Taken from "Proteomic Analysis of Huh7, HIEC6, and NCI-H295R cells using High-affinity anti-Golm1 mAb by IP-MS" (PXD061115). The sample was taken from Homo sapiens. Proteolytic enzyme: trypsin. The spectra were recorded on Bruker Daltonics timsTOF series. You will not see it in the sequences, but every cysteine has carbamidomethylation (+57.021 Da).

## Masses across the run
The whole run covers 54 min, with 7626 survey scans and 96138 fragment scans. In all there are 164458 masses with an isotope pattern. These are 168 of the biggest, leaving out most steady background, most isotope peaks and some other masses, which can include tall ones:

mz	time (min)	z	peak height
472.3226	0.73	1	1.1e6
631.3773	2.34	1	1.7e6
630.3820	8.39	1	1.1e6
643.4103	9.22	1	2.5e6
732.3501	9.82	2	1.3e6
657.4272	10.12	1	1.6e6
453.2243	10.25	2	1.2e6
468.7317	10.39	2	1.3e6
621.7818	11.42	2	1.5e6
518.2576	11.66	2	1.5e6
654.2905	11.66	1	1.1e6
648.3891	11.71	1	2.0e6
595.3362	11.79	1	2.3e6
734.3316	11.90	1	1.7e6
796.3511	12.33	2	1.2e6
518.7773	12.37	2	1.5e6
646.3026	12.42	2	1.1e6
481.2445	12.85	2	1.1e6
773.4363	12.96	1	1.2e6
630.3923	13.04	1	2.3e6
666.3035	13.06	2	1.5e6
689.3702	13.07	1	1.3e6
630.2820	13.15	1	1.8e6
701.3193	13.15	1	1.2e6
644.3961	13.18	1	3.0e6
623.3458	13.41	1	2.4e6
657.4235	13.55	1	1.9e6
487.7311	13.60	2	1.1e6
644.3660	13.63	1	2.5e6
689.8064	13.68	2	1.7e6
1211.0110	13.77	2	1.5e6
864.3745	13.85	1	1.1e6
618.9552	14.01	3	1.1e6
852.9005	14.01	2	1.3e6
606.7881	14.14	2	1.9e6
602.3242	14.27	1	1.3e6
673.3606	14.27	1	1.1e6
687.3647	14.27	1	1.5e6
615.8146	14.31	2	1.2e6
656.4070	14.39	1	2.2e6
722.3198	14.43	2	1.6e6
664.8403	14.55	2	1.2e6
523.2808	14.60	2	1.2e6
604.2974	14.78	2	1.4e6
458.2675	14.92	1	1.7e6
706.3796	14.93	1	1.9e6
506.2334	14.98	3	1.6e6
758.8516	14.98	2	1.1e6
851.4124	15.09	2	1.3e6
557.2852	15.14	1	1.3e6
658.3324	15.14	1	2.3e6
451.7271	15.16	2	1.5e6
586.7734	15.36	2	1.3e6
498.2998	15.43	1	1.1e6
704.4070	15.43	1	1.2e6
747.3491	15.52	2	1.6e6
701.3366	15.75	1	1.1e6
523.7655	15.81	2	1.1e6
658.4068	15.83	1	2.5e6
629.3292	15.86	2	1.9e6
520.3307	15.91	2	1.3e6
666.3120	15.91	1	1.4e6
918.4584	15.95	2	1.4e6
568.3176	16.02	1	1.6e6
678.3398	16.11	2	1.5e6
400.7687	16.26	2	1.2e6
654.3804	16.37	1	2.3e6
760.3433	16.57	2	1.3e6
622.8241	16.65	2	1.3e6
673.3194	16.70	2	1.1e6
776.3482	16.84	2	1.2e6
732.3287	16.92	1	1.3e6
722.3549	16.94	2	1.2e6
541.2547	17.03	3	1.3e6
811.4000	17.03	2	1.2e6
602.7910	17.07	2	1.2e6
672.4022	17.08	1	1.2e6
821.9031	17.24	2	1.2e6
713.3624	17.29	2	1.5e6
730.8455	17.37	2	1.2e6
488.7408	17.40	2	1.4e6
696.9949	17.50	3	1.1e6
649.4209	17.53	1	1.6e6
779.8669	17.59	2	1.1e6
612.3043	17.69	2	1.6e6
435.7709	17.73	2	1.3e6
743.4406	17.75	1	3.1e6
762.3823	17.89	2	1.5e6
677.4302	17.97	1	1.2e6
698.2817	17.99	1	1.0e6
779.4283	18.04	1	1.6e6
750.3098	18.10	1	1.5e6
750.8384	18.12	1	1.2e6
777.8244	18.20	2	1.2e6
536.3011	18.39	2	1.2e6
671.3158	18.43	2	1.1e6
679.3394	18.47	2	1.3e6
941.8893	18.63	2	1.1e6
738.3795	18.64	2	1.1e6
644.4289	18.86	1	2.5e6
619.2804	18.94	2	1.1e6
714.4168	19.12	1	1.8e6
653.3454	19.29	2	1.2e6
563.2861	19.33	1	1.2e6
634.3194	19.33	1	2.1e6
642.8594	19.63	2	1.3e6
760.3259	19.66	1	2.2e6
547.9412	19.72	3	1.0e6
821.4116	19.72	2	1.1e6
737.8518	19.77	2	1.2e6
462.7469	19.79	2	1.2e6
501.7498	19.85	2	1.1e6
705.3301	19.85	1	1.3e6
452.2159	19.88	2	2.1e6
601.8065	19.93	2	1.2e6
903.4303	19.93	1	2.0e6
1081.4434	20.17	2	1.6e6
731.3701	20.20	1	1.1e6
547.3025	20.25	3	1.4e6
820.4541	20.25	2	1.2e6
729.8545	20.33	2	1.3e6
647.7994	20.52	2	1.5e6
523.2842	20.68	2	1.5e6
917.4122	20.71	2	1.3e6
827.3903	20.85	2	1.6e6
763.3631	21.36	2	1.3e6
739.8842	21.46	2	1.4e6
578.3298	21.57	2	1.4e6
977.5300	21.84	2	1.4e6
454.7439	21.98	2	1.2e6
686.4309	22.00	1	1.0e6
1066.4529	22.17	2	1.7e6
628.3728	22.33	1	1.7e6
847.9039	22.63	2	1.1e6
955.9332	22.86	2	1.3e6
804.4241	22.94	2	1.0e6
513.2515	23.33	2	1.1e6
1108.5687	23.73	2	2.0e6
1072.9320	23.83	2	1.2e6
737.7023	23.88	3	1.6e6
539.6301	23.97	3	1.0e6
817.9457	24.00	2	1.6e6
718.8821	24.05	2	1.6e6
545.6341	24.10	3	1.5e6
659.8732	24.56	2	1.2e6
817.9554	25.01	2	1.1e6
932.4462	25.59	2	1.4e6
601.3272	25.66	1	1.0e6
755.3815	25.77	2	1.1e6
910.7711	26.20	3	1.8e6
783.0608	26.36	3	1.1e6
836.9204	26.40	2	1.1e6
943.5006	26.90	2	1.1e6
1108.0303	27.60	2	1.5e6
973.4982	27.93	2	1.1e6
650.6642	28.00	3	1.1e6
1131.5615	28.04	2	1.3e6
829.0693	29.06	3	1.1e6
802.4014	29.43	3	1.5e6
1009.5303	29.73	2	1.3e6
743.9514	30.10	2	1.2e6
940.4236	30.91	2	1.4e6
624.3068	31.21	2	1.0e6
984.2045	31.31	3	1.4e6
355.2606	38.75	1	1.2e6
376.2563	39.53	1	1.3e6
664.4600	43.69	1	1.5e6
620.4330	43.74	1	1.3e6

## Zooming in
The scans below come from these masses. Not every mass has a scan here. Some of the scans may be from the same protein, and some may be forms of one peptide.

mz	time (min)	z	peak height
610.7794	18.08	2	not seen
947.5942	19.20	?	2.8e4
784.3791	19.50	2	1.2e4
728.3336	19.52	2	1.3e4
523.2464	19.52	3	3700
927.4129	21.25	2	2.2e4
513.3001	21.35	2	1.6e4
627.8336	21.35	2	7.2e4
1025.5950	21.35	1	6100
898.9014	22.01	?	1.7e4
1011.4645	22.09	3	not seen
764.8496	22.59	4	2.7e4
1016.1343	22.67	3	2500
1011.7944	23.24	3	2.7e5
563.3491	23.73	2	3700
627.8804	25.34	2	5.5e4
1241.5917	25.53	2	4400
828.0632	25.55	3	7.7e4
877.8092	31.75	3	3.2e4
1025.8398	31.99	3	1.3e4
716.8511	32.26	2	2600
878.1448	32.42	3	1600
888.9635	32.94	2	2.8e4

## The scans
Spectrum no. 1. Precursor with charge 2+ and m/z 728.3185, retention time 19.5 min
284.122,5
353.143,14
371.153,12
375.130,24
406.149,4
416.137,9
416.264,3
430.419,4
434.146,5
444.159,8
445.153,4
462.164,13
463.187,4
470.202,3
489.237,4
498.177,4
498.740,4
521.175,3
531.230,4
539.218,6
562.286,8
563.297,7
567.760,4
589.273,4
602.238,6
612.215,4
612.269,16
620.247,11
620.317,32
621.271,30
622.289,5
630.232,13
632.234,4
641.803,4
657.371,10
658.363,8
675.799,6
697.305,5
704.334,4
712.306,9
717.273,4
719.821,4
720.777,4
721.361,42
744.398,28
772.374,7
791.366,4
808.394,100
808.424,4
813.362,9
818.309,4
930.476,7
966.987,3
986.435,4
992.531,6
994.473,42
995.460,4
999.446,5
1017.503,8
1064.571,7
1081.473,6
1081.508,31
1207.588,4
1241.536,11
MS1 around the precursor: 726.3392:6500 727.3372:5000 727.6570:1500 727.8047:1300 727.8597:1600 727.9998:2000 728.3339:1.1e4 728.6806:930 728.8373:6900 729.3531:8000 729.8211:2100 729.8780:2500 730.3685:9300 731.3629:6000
Peak assignments: y3 416.264, y4 563.297, y5 620.317, y6 721.361, y7 808.394, y8 994.473, y9 1081.508, y10 1241.536, y10^2 621.271, b3 375.130, b4 462.164, y6-17 704.334, y7-64 744.398, y7-17 791.366, y8-64 930.476, y9-64 1017.503, y10-64^2 589.273, y10-18^2 612.269, b4-18 444.159, b5-18 630.232, b7-18 818.309, CSW-18 internal 416.137, CSW internal 434.146
Sequence: DVCSWSTGM[Oxidation]QLR
Reliability: 99%
From: Unconventional myosin-Vb (MYO5B, Q9ULV0)

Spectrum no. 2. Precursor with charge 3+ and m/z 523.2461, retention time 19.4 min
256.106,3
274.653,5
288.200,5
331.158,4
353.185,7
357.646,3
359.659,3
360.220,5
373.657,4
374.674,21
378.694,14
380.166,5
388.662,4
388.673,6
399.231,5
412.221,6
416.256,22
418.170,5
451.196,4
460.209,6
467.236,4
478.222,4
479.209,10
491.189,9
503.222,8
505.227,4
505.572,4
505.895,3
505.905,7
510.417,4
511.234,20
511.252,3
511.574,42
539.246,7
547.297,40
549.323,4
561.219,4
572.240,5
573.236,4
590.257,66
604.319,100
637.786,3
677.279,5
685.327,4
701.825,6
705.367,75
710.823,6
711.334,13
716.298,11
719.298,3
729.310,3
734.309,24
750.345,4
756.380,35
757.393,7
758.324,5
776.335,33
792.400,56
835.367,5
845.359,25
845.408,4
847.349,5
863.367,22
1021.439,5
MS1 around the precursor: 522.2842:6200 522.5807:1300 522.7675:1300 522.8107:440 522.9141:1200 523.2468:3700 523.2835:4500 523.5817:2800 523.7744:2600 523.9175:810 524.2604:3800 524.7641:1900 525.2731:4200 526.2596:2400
Peak assignments: y2 288.200, y3 416.256, y4 547.297, y5 604.319, y6 705.367, y6^2 353.185, y7 792.400, b4 503.222, b5 590.257, b6 776.335, b6^2 388.673, b7 863.367, b9 1021.439, y3-17 399.231, b5-18 572.240, b5-17 573.236, b6-18 758.324, b6-17^2 380.166, b7-18 845.359, a7 835.367, TGMQ internal 418.170
Sequence: KDVCSWSTGMQLR
Reliability: 99%
From: Unconventional myosin-Vb (MYO5B, Q9ULV0)

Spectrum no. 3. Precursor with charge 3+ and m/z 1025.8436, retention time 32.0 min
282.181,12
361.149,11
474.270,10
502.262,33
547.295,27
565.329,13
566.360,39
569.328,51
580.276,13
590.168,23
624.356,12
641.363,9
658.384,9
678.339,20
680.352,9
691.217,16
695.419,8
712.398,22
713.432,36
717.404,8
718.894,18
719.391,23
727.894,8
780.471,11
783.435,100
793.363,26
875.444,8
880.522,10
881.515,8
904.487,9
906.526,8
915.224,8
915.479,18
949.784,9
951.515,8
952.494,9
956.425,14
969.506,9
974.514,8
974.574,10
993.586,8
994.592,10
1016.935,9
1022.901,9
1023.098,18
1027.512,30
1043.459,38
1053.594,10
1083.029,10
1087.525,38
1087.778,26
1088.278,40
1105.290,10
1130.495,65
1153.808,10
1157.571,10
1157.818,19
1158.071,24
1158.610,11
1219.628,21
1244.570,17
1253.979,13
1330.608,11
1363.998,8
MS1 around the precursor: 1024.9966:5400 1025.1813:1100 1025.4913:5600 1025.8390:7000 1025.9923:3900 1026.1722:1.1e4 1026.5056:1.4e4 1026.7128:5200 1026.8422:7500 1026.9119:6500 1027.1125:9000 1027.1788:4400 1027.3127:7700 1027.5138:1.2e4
Peak assignments: y4 547.295, y5 678.339, y6 793.363, y7 956.425, y8 1043.459, y9 1130.495, y11 1330.608, b9 880.522, b10 993.586
Sequence: LVTPTPGLTLTCTVSGFSLSSYDMGW[Oxidation]VR[Methyl]
Reliability: 30%
Runners-up: LVTPTPGLTLTCTVSGFSLSSYDM[Oxidation]GWVR[Methyl] [5%]
These differ only in where the modification sits.

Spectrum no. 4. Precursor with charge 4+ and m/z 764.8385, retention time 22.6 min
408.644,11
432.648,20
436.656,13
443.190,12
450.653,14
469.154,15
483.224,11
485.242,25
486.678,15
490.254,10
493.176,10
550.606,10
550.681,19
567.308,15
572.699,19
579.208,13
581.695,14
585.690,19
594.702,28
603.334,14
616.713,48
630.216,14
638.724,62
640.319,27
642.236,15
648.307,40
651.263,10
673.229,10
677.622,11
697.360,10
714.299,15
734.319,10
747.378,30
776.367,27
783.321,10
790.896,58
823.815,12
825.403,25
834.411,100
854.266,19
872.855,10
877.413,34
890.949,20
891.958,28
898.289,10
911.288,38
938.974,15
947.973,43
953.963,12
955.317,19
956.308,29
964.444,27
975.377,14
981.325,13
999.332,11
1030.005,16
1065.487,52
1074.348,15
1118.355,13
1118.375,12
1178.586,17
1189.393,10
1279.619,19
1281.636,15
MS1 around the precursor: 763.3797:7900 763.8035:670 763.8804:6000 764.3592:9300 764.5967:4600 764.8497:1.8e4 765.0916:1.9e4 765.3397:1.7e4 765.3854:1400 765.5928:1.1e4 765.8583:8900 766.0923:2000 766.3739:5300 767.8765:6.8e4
Peak assignments: y4 485.242, y5 648.307, y6 776.367, y7 877.413, y8 964.444, y9 1065.487, y10 1178.586, y11 1279.619, y11^2 640.319, y13^2 747.378, y14^2 790.896, y15^2 834.411, y16^2 890.949, y17^2 947.973, b8 898.289, b9 999.332, y15-18^2 825.403, y17-18^2 938.974, b9-18 981.325
Sequence: TPQNSADCTYNLSSTLTLTSTQYNSHK with an aluminium ion in place of three protons (+23.958 Da); the site is not settled
Reliability: 90%

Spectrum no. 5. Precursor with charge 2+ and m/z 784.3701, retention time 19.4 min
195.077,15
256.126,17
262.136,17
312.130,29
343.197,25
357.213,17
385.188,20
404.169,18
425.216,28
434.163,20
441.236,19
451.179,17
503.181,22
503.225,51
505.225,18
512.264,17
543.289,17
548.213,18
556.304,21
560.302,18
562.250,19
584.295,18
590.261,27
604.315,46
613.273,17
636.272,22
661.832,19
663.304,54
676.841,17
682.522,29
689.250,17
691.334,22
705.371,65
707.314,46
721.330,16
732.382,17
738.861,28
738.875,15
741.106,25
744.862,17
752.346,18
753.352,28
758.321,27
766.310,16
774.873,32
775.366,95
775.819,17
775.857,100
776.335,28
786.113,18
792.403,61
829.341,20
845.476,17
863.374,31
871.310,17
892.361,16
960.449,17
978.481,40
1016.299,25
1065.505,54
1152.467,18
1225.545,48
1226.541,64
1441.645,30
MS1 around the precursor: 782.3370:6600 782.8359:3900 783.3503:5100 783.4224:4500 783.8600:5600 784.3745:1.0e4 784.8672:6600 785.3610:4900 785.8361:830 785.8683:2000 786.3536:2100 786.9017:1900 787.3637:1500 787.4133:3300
Same neutral mass as scan 2, in a different charge state and at about the same time. Shared peaks include that scan's b4, b5, b6, b7, y5, y6 and y7.
Peak assignments: y5 604.315, y6 705.371, y7 792.403, y8 978.481, y9 1065.505, y10 1225.545, y10^2 613.273, b3 343.197, b4 503.225, b5 590.261, b6 776.335, b7 863.374, b10 1152.467, b6-18 758.321, p-18^2 775.366, p-17^2 775.857, y10 isotope 1226.541
Sequence: KDVCSWSTGMQLR
Reliability: 99%
From: Unconventional myosin-Vb (MYO5B, Q9ULV0)

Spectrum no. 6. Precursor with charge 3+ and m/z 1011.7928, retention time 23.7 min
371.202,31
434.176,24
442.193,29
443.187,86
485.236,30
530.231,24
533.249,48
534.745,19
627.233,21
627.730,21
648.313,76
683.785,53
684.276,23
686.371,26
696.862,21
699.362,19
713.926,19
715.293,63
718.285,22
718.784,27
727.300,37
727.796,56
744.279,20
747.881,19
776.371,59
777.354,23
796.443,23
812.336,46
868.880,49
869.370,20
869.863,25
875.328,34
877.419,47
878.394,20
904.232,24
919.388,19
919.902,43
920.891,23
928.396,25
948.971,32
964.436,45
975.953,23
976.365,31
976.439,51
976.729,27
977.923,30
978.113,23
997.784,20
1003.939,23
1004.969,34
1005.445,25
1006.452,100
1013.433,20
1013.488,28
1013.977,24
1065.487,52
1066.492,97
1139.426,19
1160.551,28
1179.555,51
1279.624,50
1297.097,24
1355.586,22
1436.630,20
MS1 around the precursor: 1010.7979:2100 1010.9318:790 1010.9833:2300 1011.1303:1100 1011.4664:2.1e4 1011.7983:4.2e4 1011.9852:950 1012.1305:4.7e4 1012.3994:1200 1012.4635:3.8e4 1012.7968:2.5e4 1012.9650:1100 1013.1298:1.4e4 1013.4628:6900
Compared with scan 4, this peptide measures about 22.97 Da lighter. Shared peaks include that scan's y5, y6, y7, y8, y9 and y11. Moved by the same mass: scan 4's b8 to 875.328, b9 to 976.365.
Peak assignments: y3 371.202, y5 648.313, y6 776.371, y7 877.419, y8 964.436, y9 1065.487, y9^2 533.249, y11 1279.624, y12^2 696.862, y26^3 978.113, b4 442.193, b7 715.293, b8 875.328, b9 976.365, b10 1139.426, y10-18 1160.551
Sequence: TPQN[Deamidated]SADCTYNLSSTLTLTSTQYNSHK
Reliability: 80%
Runners-up: TPQ[Deamidated]NSADCTYNLSSTLTLTSTQYNSHK [20%]
These differ only in where the modification sits.

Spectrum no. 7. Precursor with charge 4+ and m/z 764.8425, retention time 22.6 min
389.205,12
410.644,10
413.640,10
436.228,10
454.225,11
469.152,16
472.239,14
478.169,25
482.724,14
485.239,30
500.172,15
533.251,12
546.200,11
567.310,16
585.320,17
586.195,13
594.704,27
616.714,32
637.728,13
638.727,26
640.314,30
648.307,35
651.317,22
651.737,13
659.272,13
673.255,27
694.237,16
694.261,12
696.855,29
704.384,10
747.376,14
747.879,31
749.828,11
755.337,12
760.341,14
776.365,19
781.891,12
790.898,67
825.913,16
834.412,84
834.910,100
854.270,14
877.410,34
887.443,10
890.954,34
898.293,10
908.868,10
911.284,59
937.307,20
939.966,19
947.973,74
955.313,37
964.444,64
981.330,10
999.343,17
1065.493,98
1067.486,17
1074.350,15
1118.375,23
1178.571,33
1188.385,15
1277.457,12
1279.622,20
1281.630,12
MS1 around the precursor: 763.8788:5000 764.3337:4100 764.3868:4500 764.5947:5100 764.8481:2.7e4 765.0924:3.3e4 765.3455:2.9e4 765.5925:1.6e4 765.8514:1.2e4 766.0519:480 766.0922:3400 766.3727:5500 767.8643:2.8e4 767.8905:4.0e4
Same precursor as scan 4 and at about the same time. Shared peaks include that scan's y10, y11, y11^2, y13^2, y14^2, y15^2, y16^2 and y17^2.
Peak assignments: y4 485.239, y5 648.307, y6 776.365, y7 877.410, y8 964.444, y8^2 482.724, y9 1065.493, y9^2 533.251, y10 1178.571, y11 1279.622, y11^2 640.314, y12^2 696.855, y13^2 747.376, y14^2 790.898, y15^2 834.412, y16^2 890.954, y17^2 947.973, b8 898.293, b9 999.343, y14-18^2 781.891, b9-18 981.330, p-18^4 760.341, y15^2 isotope 834.910
Sequence: TPQNSADCTYNLSSTLTLTSTQYNSHK with an aluminium ion in place of three protons (+23.958 Da) (unlocalised)
Reliability: 90%

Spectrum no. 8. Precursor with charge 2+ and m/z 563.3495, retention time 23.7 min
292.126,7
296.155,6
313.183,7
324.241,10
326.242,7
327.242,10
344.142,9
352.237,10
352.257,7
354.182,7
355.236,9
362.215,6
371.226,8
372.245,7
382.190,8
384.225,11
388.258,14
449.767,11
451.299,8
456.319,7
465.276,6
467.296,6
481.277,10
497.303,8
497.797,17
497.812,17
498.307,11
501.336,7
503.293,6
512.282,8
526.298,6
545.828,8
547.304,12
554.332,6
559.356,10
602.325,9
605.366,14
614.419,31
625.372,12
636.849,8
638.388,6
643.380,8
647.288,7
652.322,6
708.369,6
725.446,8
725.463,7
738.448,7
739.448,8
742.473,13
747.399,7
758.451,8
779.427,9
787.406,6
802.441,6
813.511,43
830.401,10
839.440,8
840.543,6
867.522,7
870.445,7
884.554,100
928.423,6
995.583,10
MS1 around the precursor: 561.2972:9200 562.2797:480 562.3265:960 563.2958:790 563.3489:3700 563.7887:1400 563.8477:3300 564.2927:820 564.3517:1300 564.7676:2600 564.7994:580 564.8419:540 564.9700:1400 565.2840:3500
Peak assignments: y3 388.258, y4 501.336, y5 614.419, y6 742.473, y7 813.511, y8 884.554, b3 313.183, b4 384.225, b5 512.282, b6 625.372, b7 738.448, y3-17 371.226, y6-17 725.463, y8-17 867.522, y9-17 995.583, y9-17^2 498.307, b3-17 296.155
Sequence: IQAAQLLQLK
Reliability: 99%
From: Unconventional myosin-Vb (MYO5B, Q9ULV0)

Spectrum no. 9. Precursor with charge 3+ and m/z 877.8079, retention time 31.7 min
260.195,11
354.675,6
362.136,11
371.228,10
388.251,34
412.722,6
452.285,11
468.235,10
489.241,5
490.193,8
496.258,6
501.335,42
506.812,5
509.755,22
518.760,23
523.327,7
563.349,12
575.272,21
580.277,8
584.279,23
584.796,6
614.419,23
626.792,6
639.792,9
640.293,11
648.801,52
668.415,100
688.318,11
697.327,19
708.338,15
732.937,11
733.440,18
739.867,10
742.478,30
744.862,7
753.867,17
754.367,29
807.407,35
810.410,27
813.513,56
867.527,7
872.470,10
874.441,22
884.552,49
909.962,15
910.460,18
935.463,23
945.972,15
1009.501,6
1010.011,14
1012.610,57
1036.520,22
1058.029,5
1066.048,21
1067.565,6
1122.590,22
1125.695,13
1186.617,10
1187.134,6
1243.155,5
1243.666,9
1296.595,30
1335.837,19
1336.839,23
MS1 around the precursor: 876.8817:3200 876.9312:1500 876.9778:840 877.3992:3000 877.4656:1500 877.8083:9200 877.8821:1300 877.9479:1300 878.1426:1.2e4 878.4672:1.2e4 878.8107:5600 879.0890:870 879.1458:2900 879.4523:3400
Compared with scan 8, this peptide measures about 1505.72 Da heavier. The peaks in common include scan 8's y3, y4, y5, y6, y7 and y8.
Peak assignments: y2 260.195, y3 388.251, y4 501.335, y5 614.419, y6 742.478, y7 813.513, y8 884.552, y9 1012.610, y9^2 506.812, y10 1125.695, y10^2 563.349, y12 1335.837, y12^2 668.415, y13^2 732.937, b5 580.277, b7 708.338, b7^2 354.675, b8 807.407, b9 935.463, b9^2 468.235, b10 1036.520, b10^2 518.760, b11^2 584.279, b12 1296.595, b12^2 648.801, b13^2 697.327, b14^2 753.867, b15^2 810.410, b16^2 874.441, b17^2 909.962, b19^2 1009.501, b20^2 1066.048, b21^2 1122.590, b22^2 1186.617, b23^2 1243.155, y3-17 371.228, y8-17 867.527, b10-18^2 509.755, b11-18^2 575.272, b12-18^2 639.792, b12-17^2 640.293, b13-18^2 688.318, b14-18^2 744.862, TME internal 362.136, PLIQ internal 452.285, QTME internal 490.193, y13^2 isotope 733.440, b14^2 isotope 754.367, b17^2 isotope 910.460, b23^2 isotope 1243.666, y12 isotope 1336.839
Sequence: NLHQSGAVQTMEPLIQAAQLLQLK
Reliability: 99%
From: Unconventional myosin-Vb (MYO5B, Q9ULV0)

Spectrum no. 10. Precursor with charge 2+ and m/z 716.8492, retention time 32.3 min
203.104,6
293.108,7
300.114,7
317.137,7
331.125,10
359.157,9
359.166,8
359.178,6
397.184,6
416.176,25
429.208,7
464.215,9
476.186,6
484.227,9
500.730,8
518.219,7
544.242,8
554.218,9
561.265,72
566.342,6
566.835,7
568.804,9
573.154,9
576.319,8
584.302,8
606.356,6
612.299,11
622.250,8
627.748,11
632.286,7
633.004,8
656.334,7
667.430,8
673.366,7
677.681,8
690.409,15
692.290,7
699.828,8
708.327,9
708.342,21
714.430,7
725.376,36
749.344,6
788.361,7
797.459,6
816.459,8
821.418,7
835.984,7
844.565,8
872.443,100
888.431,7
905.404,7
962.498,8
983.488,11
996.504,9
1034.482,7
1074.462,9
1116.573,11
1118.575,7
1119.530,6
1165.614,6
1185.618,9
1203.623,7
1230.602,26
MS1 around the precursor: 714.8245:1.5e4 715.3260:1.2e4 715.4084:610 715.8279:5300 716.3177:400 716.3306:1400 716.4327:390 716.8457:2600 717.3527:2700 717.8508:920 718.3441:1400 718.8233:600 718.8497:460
Peak assignments: y2 203.104, y4 464.215, y5 561.265, y6 708.342, y7 821.418, b3 416.176, b5 612.299, b6 725.376, b7 872.443, b9 1116.573, b10 1230.602, y3-17 300.114, y5-17 544.242, a5 584.302
Sequence: HMFPVLFPFNPS
Reliability: 99%
From: Unconventional myosin-Vb (MYO5B, Q9ULV0)

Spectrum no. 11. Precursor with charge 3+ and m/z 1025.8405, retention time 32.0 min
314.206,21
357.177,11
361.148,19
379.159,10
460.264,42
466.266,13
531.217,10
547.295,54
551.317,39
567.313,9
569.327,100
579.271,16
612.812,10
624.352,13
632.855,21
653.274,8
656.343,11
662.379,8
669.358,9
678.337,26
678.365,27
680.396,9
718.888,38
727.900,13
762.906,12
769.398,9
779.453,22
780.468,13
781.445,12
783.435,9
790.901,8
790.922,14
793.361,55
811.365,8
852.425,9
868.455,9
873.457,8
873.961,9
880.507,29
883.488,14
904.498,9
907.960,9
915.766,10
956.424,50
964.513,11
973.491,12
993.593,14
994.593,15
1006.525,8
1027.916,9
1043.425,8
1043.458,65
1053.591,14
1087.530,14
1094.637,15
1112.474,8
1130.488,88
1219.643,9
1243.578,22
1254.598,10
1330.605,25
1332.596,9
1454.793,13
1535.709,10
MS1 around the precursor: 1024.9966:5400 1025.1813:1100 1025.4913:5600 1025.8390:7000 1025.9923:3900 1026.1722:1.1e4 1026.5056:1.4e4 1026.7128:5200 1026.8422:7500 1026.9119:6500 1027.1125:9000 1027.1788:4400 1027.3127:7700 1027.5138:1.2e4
Peak assignments: -
Sequence: unknown

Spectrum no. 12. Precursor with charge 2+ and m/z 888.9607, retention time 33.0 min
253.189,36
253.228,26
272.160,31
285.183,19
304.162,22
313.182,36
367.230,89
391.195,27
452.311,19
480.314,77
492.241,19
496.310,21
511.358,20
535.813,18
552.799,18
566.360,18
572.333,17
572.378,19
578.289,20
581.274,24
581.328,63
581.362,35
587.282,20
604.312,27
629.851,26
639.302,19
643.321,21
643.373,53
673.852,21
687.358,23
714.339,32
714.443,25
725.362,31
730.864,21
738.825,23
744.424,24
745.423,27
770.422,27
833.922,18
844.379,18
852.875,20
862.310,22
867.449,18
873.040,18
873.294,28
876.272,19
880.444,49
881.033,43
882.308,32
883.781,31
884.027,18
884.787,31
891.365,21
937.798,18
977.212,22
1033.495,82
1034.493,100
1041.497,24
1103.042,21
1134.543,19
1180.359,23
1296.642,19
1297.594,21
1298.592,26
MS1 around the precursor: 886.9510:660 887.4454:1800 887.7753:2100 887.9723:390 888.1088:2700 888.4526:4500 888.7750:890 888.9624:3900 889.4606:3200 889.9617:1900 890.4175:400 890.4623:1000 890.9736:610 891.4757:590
Peak assignments: y2 304.162, y8 1033.495, y9 1134.543, y10 1297.594, b2 253.189, b3 367.230, b4 480.314, b5 643.373, b6 744.424, p-17^2 880.444, NLY internal 391.195, NLYT internal 492.241, y8 isotope 1034.493, y10 isotope 1298.592
Sequence: [Delta:H(2)C(2)]-ILNLYTPLNEFEER
Reliability: 40%
From: Unconventional myosin-Vb (MYO5B, Q9ULV0), if the peptide is right

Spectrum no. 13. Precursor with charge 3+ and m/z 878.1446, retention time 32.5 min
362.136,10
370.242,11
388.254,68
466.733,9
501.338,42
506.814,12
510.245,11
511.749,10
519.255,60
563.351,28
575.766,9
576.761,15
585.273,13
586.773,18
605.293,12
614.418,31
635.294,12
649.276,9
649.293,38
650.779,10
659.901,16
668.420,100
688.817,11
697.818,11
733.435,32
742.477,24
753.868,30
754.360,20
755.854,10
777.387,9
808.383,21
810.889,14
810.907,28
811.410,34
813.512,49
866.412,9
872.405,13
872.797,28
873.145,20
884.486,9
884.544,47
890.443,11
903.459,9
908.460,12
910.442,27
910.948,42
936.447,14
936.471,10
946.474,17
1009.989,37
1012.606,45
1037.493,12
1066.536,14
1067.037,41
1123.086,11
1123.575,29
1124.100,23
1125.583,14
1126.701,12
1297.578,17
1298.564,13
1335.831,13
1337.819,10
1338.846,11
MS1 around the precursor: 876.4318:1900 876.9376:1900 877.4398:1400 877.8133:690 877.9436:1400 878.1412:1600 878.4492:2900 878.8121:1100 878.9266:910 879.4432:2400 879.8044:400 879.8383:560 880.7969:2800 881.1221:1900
Against scan 9, the neutral mass is about 1.01 Da heavier. Recurring here: that scan's y6, y7, y8, y9, y9^2, y10^2, y12 and y12^2. Shifted by that mass, divided by the ion's charge: scan 9's b10^2 to 519.255, b12 to 1297.578, b12^2 to 649.293, b13^2 to 697.818, b14^2 to 754.360.
Peak assignments: y3 388.254, y4 501.338, y5 614.418, y6 742.477, y7 813.512, y8 884.544, y9 1012.606, y9^2 506.814, y10^2 563.351, y12 1335.831, y12^2 668.420, b8 808.383, b9 936.447, b10 1037.493, b10^2 519.255, b12 1297.578, b12^2 649.293, b13^2 697.818, b14^2 754.360, b15^2 810.907, b17^2 910.442, b19^2 1009.989, b20^2 1066.536, b21^2 1123.086, y3-18 370.242, y12-17^2 659.901, b10-18^2 510.245, b11-18^2 575.766, b13-18^2 688.817, b16-17^2 866.412, a9 908.460, TME internal 362.136, b15^2 isotope 811.410, b17^2 isotope 910.948
Sequence: N[Deamidated]LHQSGAVQTMEPLIQAAQLLQLK
Reliability: 75%
Runners-up: NLHQ[Deamidated]SGAVQTMEPLIQAAQLLQLK [15%]
These differ only in where the modification sits.
From: Unconventional myosin-Vb (MYO5B, Q9ULV0)

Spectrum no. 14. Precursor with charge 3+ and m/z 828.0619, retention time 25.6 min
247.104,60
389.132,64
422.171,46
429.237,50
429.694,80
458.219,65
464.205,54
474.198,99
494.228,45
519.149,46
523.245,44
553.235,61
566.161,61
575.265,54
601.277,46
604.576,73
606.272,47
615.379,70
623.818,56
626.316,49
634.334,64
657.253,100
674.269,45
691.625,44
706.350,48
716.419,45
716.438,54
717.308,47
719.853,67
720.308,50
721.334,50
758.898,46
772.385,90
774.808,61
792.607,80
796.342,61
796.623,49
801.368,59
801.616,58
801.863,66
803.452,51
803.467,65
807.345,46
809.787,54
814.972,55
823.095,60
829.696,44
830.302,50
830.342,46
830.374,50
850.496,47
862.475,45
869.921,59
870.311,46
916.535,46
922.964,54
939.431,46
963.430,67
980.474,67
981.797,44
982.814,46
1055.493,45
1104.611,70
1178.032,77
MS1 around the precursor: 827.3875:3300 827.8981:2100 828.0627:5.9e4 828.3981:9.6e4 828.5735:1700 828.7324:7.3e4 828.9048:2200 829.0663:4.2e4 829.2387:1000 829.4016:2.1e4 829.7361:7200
Peak assignments: y5 615.379, y6 716.438, y7 803.467, y8 916.535, y10 1104.611, b6 674.269, y11-18^2 623.818
Sequence: TQEDAEAICSLCTSLSTQQIVK
Reliability: 90%
From: Unconventional myosin-Vb (MYO5B, Q9ULV0)

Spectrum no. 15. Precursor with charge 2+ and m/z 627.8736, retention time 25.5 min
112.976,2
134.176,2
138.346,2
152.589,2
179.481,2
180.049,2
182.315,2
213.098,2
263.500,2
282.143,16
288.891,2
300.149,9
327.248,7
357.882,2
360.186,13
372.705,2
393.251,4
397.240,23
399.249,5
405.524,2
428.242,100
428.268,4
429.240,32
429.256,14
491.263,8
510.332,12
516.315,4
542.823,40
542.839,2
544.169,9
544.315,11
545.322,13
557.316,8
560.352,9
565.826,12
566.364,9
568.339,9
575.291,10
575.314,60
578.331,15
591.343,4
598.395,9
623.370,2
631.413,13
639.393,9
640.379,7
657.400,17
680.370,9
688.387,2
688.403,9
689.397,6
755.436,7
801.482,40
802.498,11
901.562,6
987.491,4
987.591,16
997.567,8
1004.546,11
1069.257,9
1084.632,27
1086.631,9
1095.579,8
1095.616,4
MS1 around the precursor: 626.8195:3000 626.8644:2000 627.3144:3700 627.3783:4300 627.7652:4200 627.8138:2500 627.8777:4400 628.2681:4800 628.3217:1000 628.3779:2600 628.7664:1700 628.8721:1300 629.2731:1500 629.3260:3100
Peak assignments: y4 428.242, y5 575.314, y6 688.403, y7 801.482, y9 987.591, y10 1084.632, y10^2 542.823, y11^2 578.331, y5-18 557.316, PPS internal 282.143, PSVL internal 397.240
Sequence: VAPSVLLFPPSK
Reliability: 99%

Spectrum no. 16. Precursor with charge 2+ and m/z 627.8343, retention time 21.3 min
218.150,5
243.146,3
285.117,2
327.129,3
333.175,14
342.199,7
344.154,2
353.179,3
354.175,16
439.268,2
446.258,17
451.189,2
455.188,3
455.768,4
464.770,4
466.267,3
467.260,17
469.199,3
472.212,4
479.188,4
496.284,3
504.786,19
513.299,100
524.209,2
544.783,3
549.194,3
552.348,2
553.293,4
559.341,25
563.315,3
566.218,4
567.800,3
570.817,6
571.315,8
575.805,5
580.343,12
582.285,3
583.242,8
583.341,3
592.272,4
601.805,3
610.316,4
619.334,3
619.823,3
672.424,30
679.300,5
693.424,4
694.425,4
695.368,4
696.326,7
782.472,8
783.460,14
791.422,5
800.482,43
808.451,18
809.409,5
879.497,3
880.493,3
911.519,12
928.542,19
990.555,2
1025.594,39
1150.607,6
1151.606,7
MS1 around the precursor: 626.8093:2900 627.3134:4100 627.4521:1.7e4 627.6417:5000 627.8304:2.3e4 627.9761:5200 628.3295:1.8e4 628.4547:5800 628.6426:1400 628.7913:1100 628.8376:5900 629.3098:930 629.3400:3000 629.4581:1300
Peak assignments: y2 218.150, y3 333.175, y4 446.258, y5 559.341, y6 672.424, y7 800.482, y8 928.542, y8^2 464.770, y9 1025.594, y9^2 513.299, y10^2 570.817, b3 327.129, b4 455.188, b5 583.242, b6 696.326, b7 809.409, y7-18 782.472, y7-17 783.460, y8-17 911.519, y8-18^2 455.768, y9-17^2 504.786, b5-17 566.218, b6-17 679.300, LLD internal 342.199, PQQ internal 354.175, PQQL internal 467.260, DPQQ internal 469.199, PQQLL internal 580.343, PQQLLL internal 693.424, y10^2 isotope 571.315
Sequence: NDPQQLLLDAK
Reliability: 99%
From: Unconventional myosin-Vb (MYO5B, Q9ULV0)

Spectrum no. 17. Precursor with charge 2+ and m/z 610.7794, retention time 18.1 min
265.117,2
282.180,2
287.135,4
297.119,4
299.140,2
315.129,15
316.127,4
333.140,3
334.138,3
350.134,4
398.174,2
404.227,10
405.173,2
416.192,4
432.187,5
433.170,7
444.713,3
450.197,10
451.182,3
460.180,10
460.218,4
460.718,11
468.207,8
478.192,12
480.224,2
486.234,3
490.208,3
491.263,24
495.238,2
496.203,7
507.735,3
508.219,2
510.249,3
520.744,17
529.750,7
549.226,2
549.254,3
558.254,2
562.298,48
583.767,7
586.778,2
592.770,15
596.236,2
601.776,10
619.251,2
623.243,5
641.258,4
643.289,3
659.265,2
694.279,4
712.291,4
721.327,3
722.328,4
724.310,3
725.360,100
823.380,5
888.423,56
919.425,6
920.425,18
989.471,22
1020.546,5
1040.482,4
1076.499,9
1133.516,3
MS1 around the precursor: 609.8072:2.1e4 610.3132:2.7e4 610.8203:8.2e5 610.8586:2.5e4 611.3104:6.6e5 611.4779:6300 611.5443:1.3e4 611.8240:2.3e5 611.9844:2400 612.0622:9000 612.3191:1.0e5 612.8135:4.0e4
Peak assignments: y3 404.227, y4 491.263, y5 562.298, y6 725.360, y7 888.423, y7^2 444.713, y8 989.471, y8^2 495.238, y9 1076.499, y10 1133.516, b4 333.140, b5 496.203, b6 659.265, y8-18^2 486.234, y9-18^2 529.750, y10-18^2 558.254, b4-18 315.129, b5-18 478.192, b6-18 641.258, b7-18 712.291, a5 468.207, p-18^2 601.776, TY internal 265.117, ASWA internal 416.192, YASW internal 508.219
Sequence: SGSTYYASWAK
Reliability: 99%

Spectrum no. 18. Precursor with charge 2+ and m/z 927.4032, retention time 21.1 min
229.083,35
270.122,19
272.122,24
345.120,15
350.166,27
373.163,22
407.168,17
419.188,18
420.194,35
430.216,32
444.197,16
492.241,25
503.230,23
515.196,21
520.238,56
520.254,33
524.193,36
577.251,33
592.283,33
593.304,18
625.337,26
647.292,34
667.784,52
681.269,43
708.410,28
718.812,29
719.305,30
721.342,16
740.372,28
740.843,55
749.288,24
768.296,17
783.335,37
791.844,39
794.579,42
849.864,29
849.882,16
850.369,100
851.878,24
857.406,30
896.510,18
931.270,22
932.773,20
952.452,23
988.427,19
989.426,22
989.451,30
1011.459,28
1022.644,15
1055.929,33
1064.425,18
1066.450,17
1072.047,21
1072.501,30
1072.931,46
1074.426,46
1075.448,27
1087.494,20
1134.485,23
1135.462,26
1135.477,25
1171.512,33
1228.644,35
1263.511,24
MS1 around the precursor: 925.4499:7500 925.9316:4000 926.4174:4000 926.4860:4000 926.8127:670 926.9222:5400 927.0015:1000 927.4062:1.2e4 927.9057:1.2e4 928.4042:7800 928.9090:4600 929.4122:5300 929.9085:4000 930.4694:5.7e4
Peak assignments: y2 270.122, y4 520.254, y7 857.406, y8 988.427, y9 1087.494, y13^2 791.844, b3 272.122, b4 419.188, b5 520.238, b10 1134.485, b11 1263.511, b12^2 667.784, b15^2 849.864, y4-17 503.230, y13-17^2 783.335, b7-18 749.288, a5 492.241, y8 isotope 989.426
Sequence: GDVFTCSVMHEALHNH
Reliability: 99%

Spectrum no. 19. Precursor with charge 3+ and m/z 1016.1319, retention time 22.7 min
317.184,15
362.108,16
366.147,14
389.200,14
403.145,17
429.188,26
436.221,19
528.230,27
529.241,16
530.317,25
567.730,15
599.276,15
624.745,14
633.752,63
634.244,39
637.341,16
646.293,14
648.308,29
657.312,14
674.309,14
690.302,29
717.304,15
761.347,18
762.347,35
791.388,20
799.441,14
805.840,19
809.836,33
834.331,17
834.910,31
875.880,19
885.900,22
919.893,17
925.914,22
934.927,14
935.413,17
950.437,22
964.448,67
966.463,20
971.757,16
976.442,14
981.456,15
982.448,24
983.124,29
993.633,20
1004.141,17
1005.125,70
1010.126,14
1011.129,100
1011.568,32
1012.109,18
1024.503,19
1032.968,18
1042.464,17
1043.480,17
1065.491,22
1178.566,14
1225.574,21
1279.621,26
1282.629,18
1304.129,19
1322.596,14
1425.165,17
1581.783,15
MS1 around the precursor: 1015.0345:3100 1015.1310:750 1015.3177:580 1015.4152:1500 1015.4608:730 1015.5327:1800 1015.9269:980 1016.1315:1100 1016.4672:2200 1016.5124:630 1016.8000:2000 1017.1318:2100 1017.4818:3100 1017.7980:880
Peak assignments: -
Sequence: unknown

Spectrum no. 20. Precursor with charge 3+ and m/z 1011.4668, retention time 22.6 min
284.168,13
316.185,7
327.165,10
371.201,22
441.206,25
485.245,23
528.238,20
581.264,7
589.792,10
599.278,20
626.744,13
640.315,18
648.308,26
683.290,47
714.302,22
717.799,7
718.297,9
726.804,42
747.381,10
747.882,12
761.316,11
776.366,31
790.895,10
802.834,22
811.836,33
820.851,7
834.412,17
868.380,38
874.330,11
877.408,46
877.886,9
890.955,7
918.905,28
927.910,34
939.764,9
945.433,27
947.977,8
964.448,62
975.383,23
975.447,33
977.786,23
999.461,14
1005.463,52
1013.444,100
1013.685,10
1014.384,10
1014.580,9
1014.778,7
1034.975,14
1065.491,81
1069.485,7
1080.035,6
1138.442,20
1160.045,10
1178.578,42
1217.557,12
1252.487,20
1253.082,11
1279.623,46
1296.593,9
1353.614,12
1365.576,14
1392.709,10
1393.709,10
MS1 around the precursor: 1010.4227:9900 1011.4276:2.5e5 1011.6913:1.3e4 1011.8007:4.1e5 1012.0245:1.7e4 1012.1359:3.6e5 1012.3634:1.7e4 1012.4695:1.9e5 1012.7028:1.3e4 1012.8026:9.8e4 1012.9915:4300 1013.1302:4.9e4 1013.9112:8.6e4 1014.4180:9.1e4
Relative to scan 4, this peptide measures about 23.95 Da lighter. Shared peaks include that scan's y10, y11, y11^2, y13^2, y14^2, y15^2, y16^2 and y17^2. Shifted by that mass: scan 4's b8 to 874.330, b9 to 975.383.
Peak assignments: y2 284.168, y3 371.201, y4 485.245, y5 648.308, y6 776.366, y7 877.408, y8 964.448, y9 1065.491, y10 1178.578, y10^2 589.792, y11 1279.623, y11^2 640.315, y12 1392.709, y13^2 747.381, y14^2 790.895, y15^2 834.412, y16^2 890.955, y17^2 947.977, y19^2 1080.035, y20^2 1160.045, y21^2 1217.557, y22^2 1253.082, y23^2 1296.593, y24^2 1353.614, y25^3 945.433, y26^3 977.786, b3 327.165, b4 441.206, b5 528.238, b6 599.278, b7 714.302, b8 874.330, b9 975.383, b10 1138.442, b11 1252.487, b12 1365.576, b6-18 581.264, p-18^3 1005.463, TLT internal 316.185, y13^2 isotope 747.882, y12 isotope 1393.709
Sequence: TPQNSADCTYNLSSTLTLTSTQYNSHK
Reliability: 75%
Runners-up: PTQNSADCTYNLSSTLTLTSTQYNSHK [25%]
These differ by one swap of neighbours.

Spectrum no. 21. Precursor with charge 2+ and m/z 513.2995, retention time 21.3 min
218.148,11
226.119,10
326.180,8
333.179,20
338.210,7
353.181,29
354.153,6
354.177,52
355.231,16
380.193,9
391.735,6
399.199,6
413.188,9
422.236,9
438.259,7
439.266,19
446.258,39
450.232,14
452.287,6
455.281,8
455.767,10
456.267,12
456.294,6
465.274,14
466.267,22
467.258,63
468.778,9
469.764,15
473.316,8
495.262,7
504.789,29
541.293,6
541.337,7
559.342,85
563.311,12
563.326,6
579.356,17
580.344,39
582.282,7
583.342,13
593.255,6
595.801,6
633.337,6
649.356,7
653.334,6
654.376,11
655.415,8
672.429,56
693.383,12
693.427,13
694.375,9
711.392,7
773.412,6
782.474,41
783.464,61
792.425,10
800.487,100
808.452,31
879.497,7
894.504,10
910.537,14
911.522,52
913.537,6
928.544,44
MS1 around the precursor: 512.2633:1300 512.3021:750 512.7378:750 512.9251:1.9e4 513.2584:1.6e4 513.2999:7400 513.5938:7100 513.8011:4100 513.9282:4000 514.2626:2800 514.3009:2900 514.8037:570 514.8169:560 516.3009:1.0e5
Against scan 16, the neutral mass is about 229.07 Da lighter. The two peak together, so the shorter may have broken off the longer in the ion source. The peaks in common include that scan's y2, y3, y4, y5, y6, y7 and y8. Moved by the same mass: scan 16's b4 to 226.119 (b2 here), b5 to 354.177 (b3 here), b6 to 467.258 (b4 here), b7 to 580.344 (b5 here).
Peak assignments: y2 218.148, y3 333.179, y4 446.258, y5 559.342, y6 672.429, y7 800.487, y8 928.544, b2 226.119, b3 354.177, b4 467.258, b5 580.344, b6 693.427, b7 808.452, b8 879.497, y5-18 541.337, y7-18 782.474, y7-17 783.464, y7-18^2 391.735, y8-18 910.537, y8-17 911.522, y8-18^2 455.767, y8-17^2 456.267, b4-17 450.232, b5-17 563.326, a3 326.180, a4 439.266, p-17^2 504.789, QLL internal 355.231
Sequence: PQQLLLDAK
Reliability: 99%
From: Unconventional myosin-Vb (MYO5B, Q9ULV0)

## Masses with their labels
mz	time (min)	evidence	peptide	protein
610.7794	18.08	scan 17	SGSTYYASWAK	-
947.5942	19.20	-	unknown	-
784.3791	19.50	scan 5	KDVCSWSTGMQLR	MYO5B
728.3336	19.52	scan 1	DVCSWSTGM[Oxidation]QLR	MYO5B
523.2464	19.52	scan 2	KDVCSWSTGMQLR	MYO5B
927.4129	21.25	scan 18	GDVFTCSVMHEALHNH	-
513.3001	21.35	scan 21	PQQLLLDAK	MYO5B
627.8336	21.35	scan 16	NDPQQLLLDAK	MYO5B
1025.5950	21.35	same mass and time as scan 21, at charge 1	PQQLLLDAK	MYO5B
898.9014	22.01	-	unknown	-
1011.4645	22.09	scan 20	TPQNSADCTYNLSSTLTLTSTQYNSHK (uncertain)	-
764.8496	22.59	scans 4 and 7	TPQNSADCTYNLSSTLTLTSTQYNSHK + an aluminium ion in place of three protons (+23.958 Da) (site open)	-
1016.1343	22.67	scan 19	unknown	-
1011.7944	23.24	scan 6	TPQN[Deamidated]SADCTYNLSSTLTLTSTQYNSHK (site uncertain)	-
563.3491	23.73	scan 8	IQAAQLLQLK	MYO5B
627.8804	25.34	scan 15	VAPSVLLFPPSK	-
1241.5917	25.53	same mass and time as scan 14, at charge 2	TQEDAEAICSLCTSLSTQQIVK	MYO5B
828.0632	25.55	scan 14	TQEDAEAICSLCTSLSTQQIVK	MYO5B
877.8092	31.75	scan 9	NLHQSGAVQTMEPLIQAAQLLQLK	MYO5B
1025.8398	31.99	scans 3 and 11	LVTPTPGLTLTCTVSGFSLSSYDMGW[Oxidation]VR[Methyl] (only a guess)	-
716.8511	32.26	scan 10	HMFPVLFPFNPS	MYO5B
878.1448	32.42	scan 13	N[Deamidated]LHQSGAVQTMEPLIQAAQLLQLK (site uncertain)	MYO5B
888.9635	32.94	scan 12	[Delta:H(2)C(2)]-ILNLYTPLNEFEER (only a guess)	MYO5B, if the peptide is right

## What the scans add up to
- Scans 1, 2, 5, 8, 9, 10, 13, 14, 16 and 21: 8 peptides of Unconventional myosin-Vb (MYO5B, Q9ULV0). These scans cover residues 1701-1713, 1727-1750, 1753-1774 and 1805-1827 of its 1848 residues. Scan 12 may belong here too.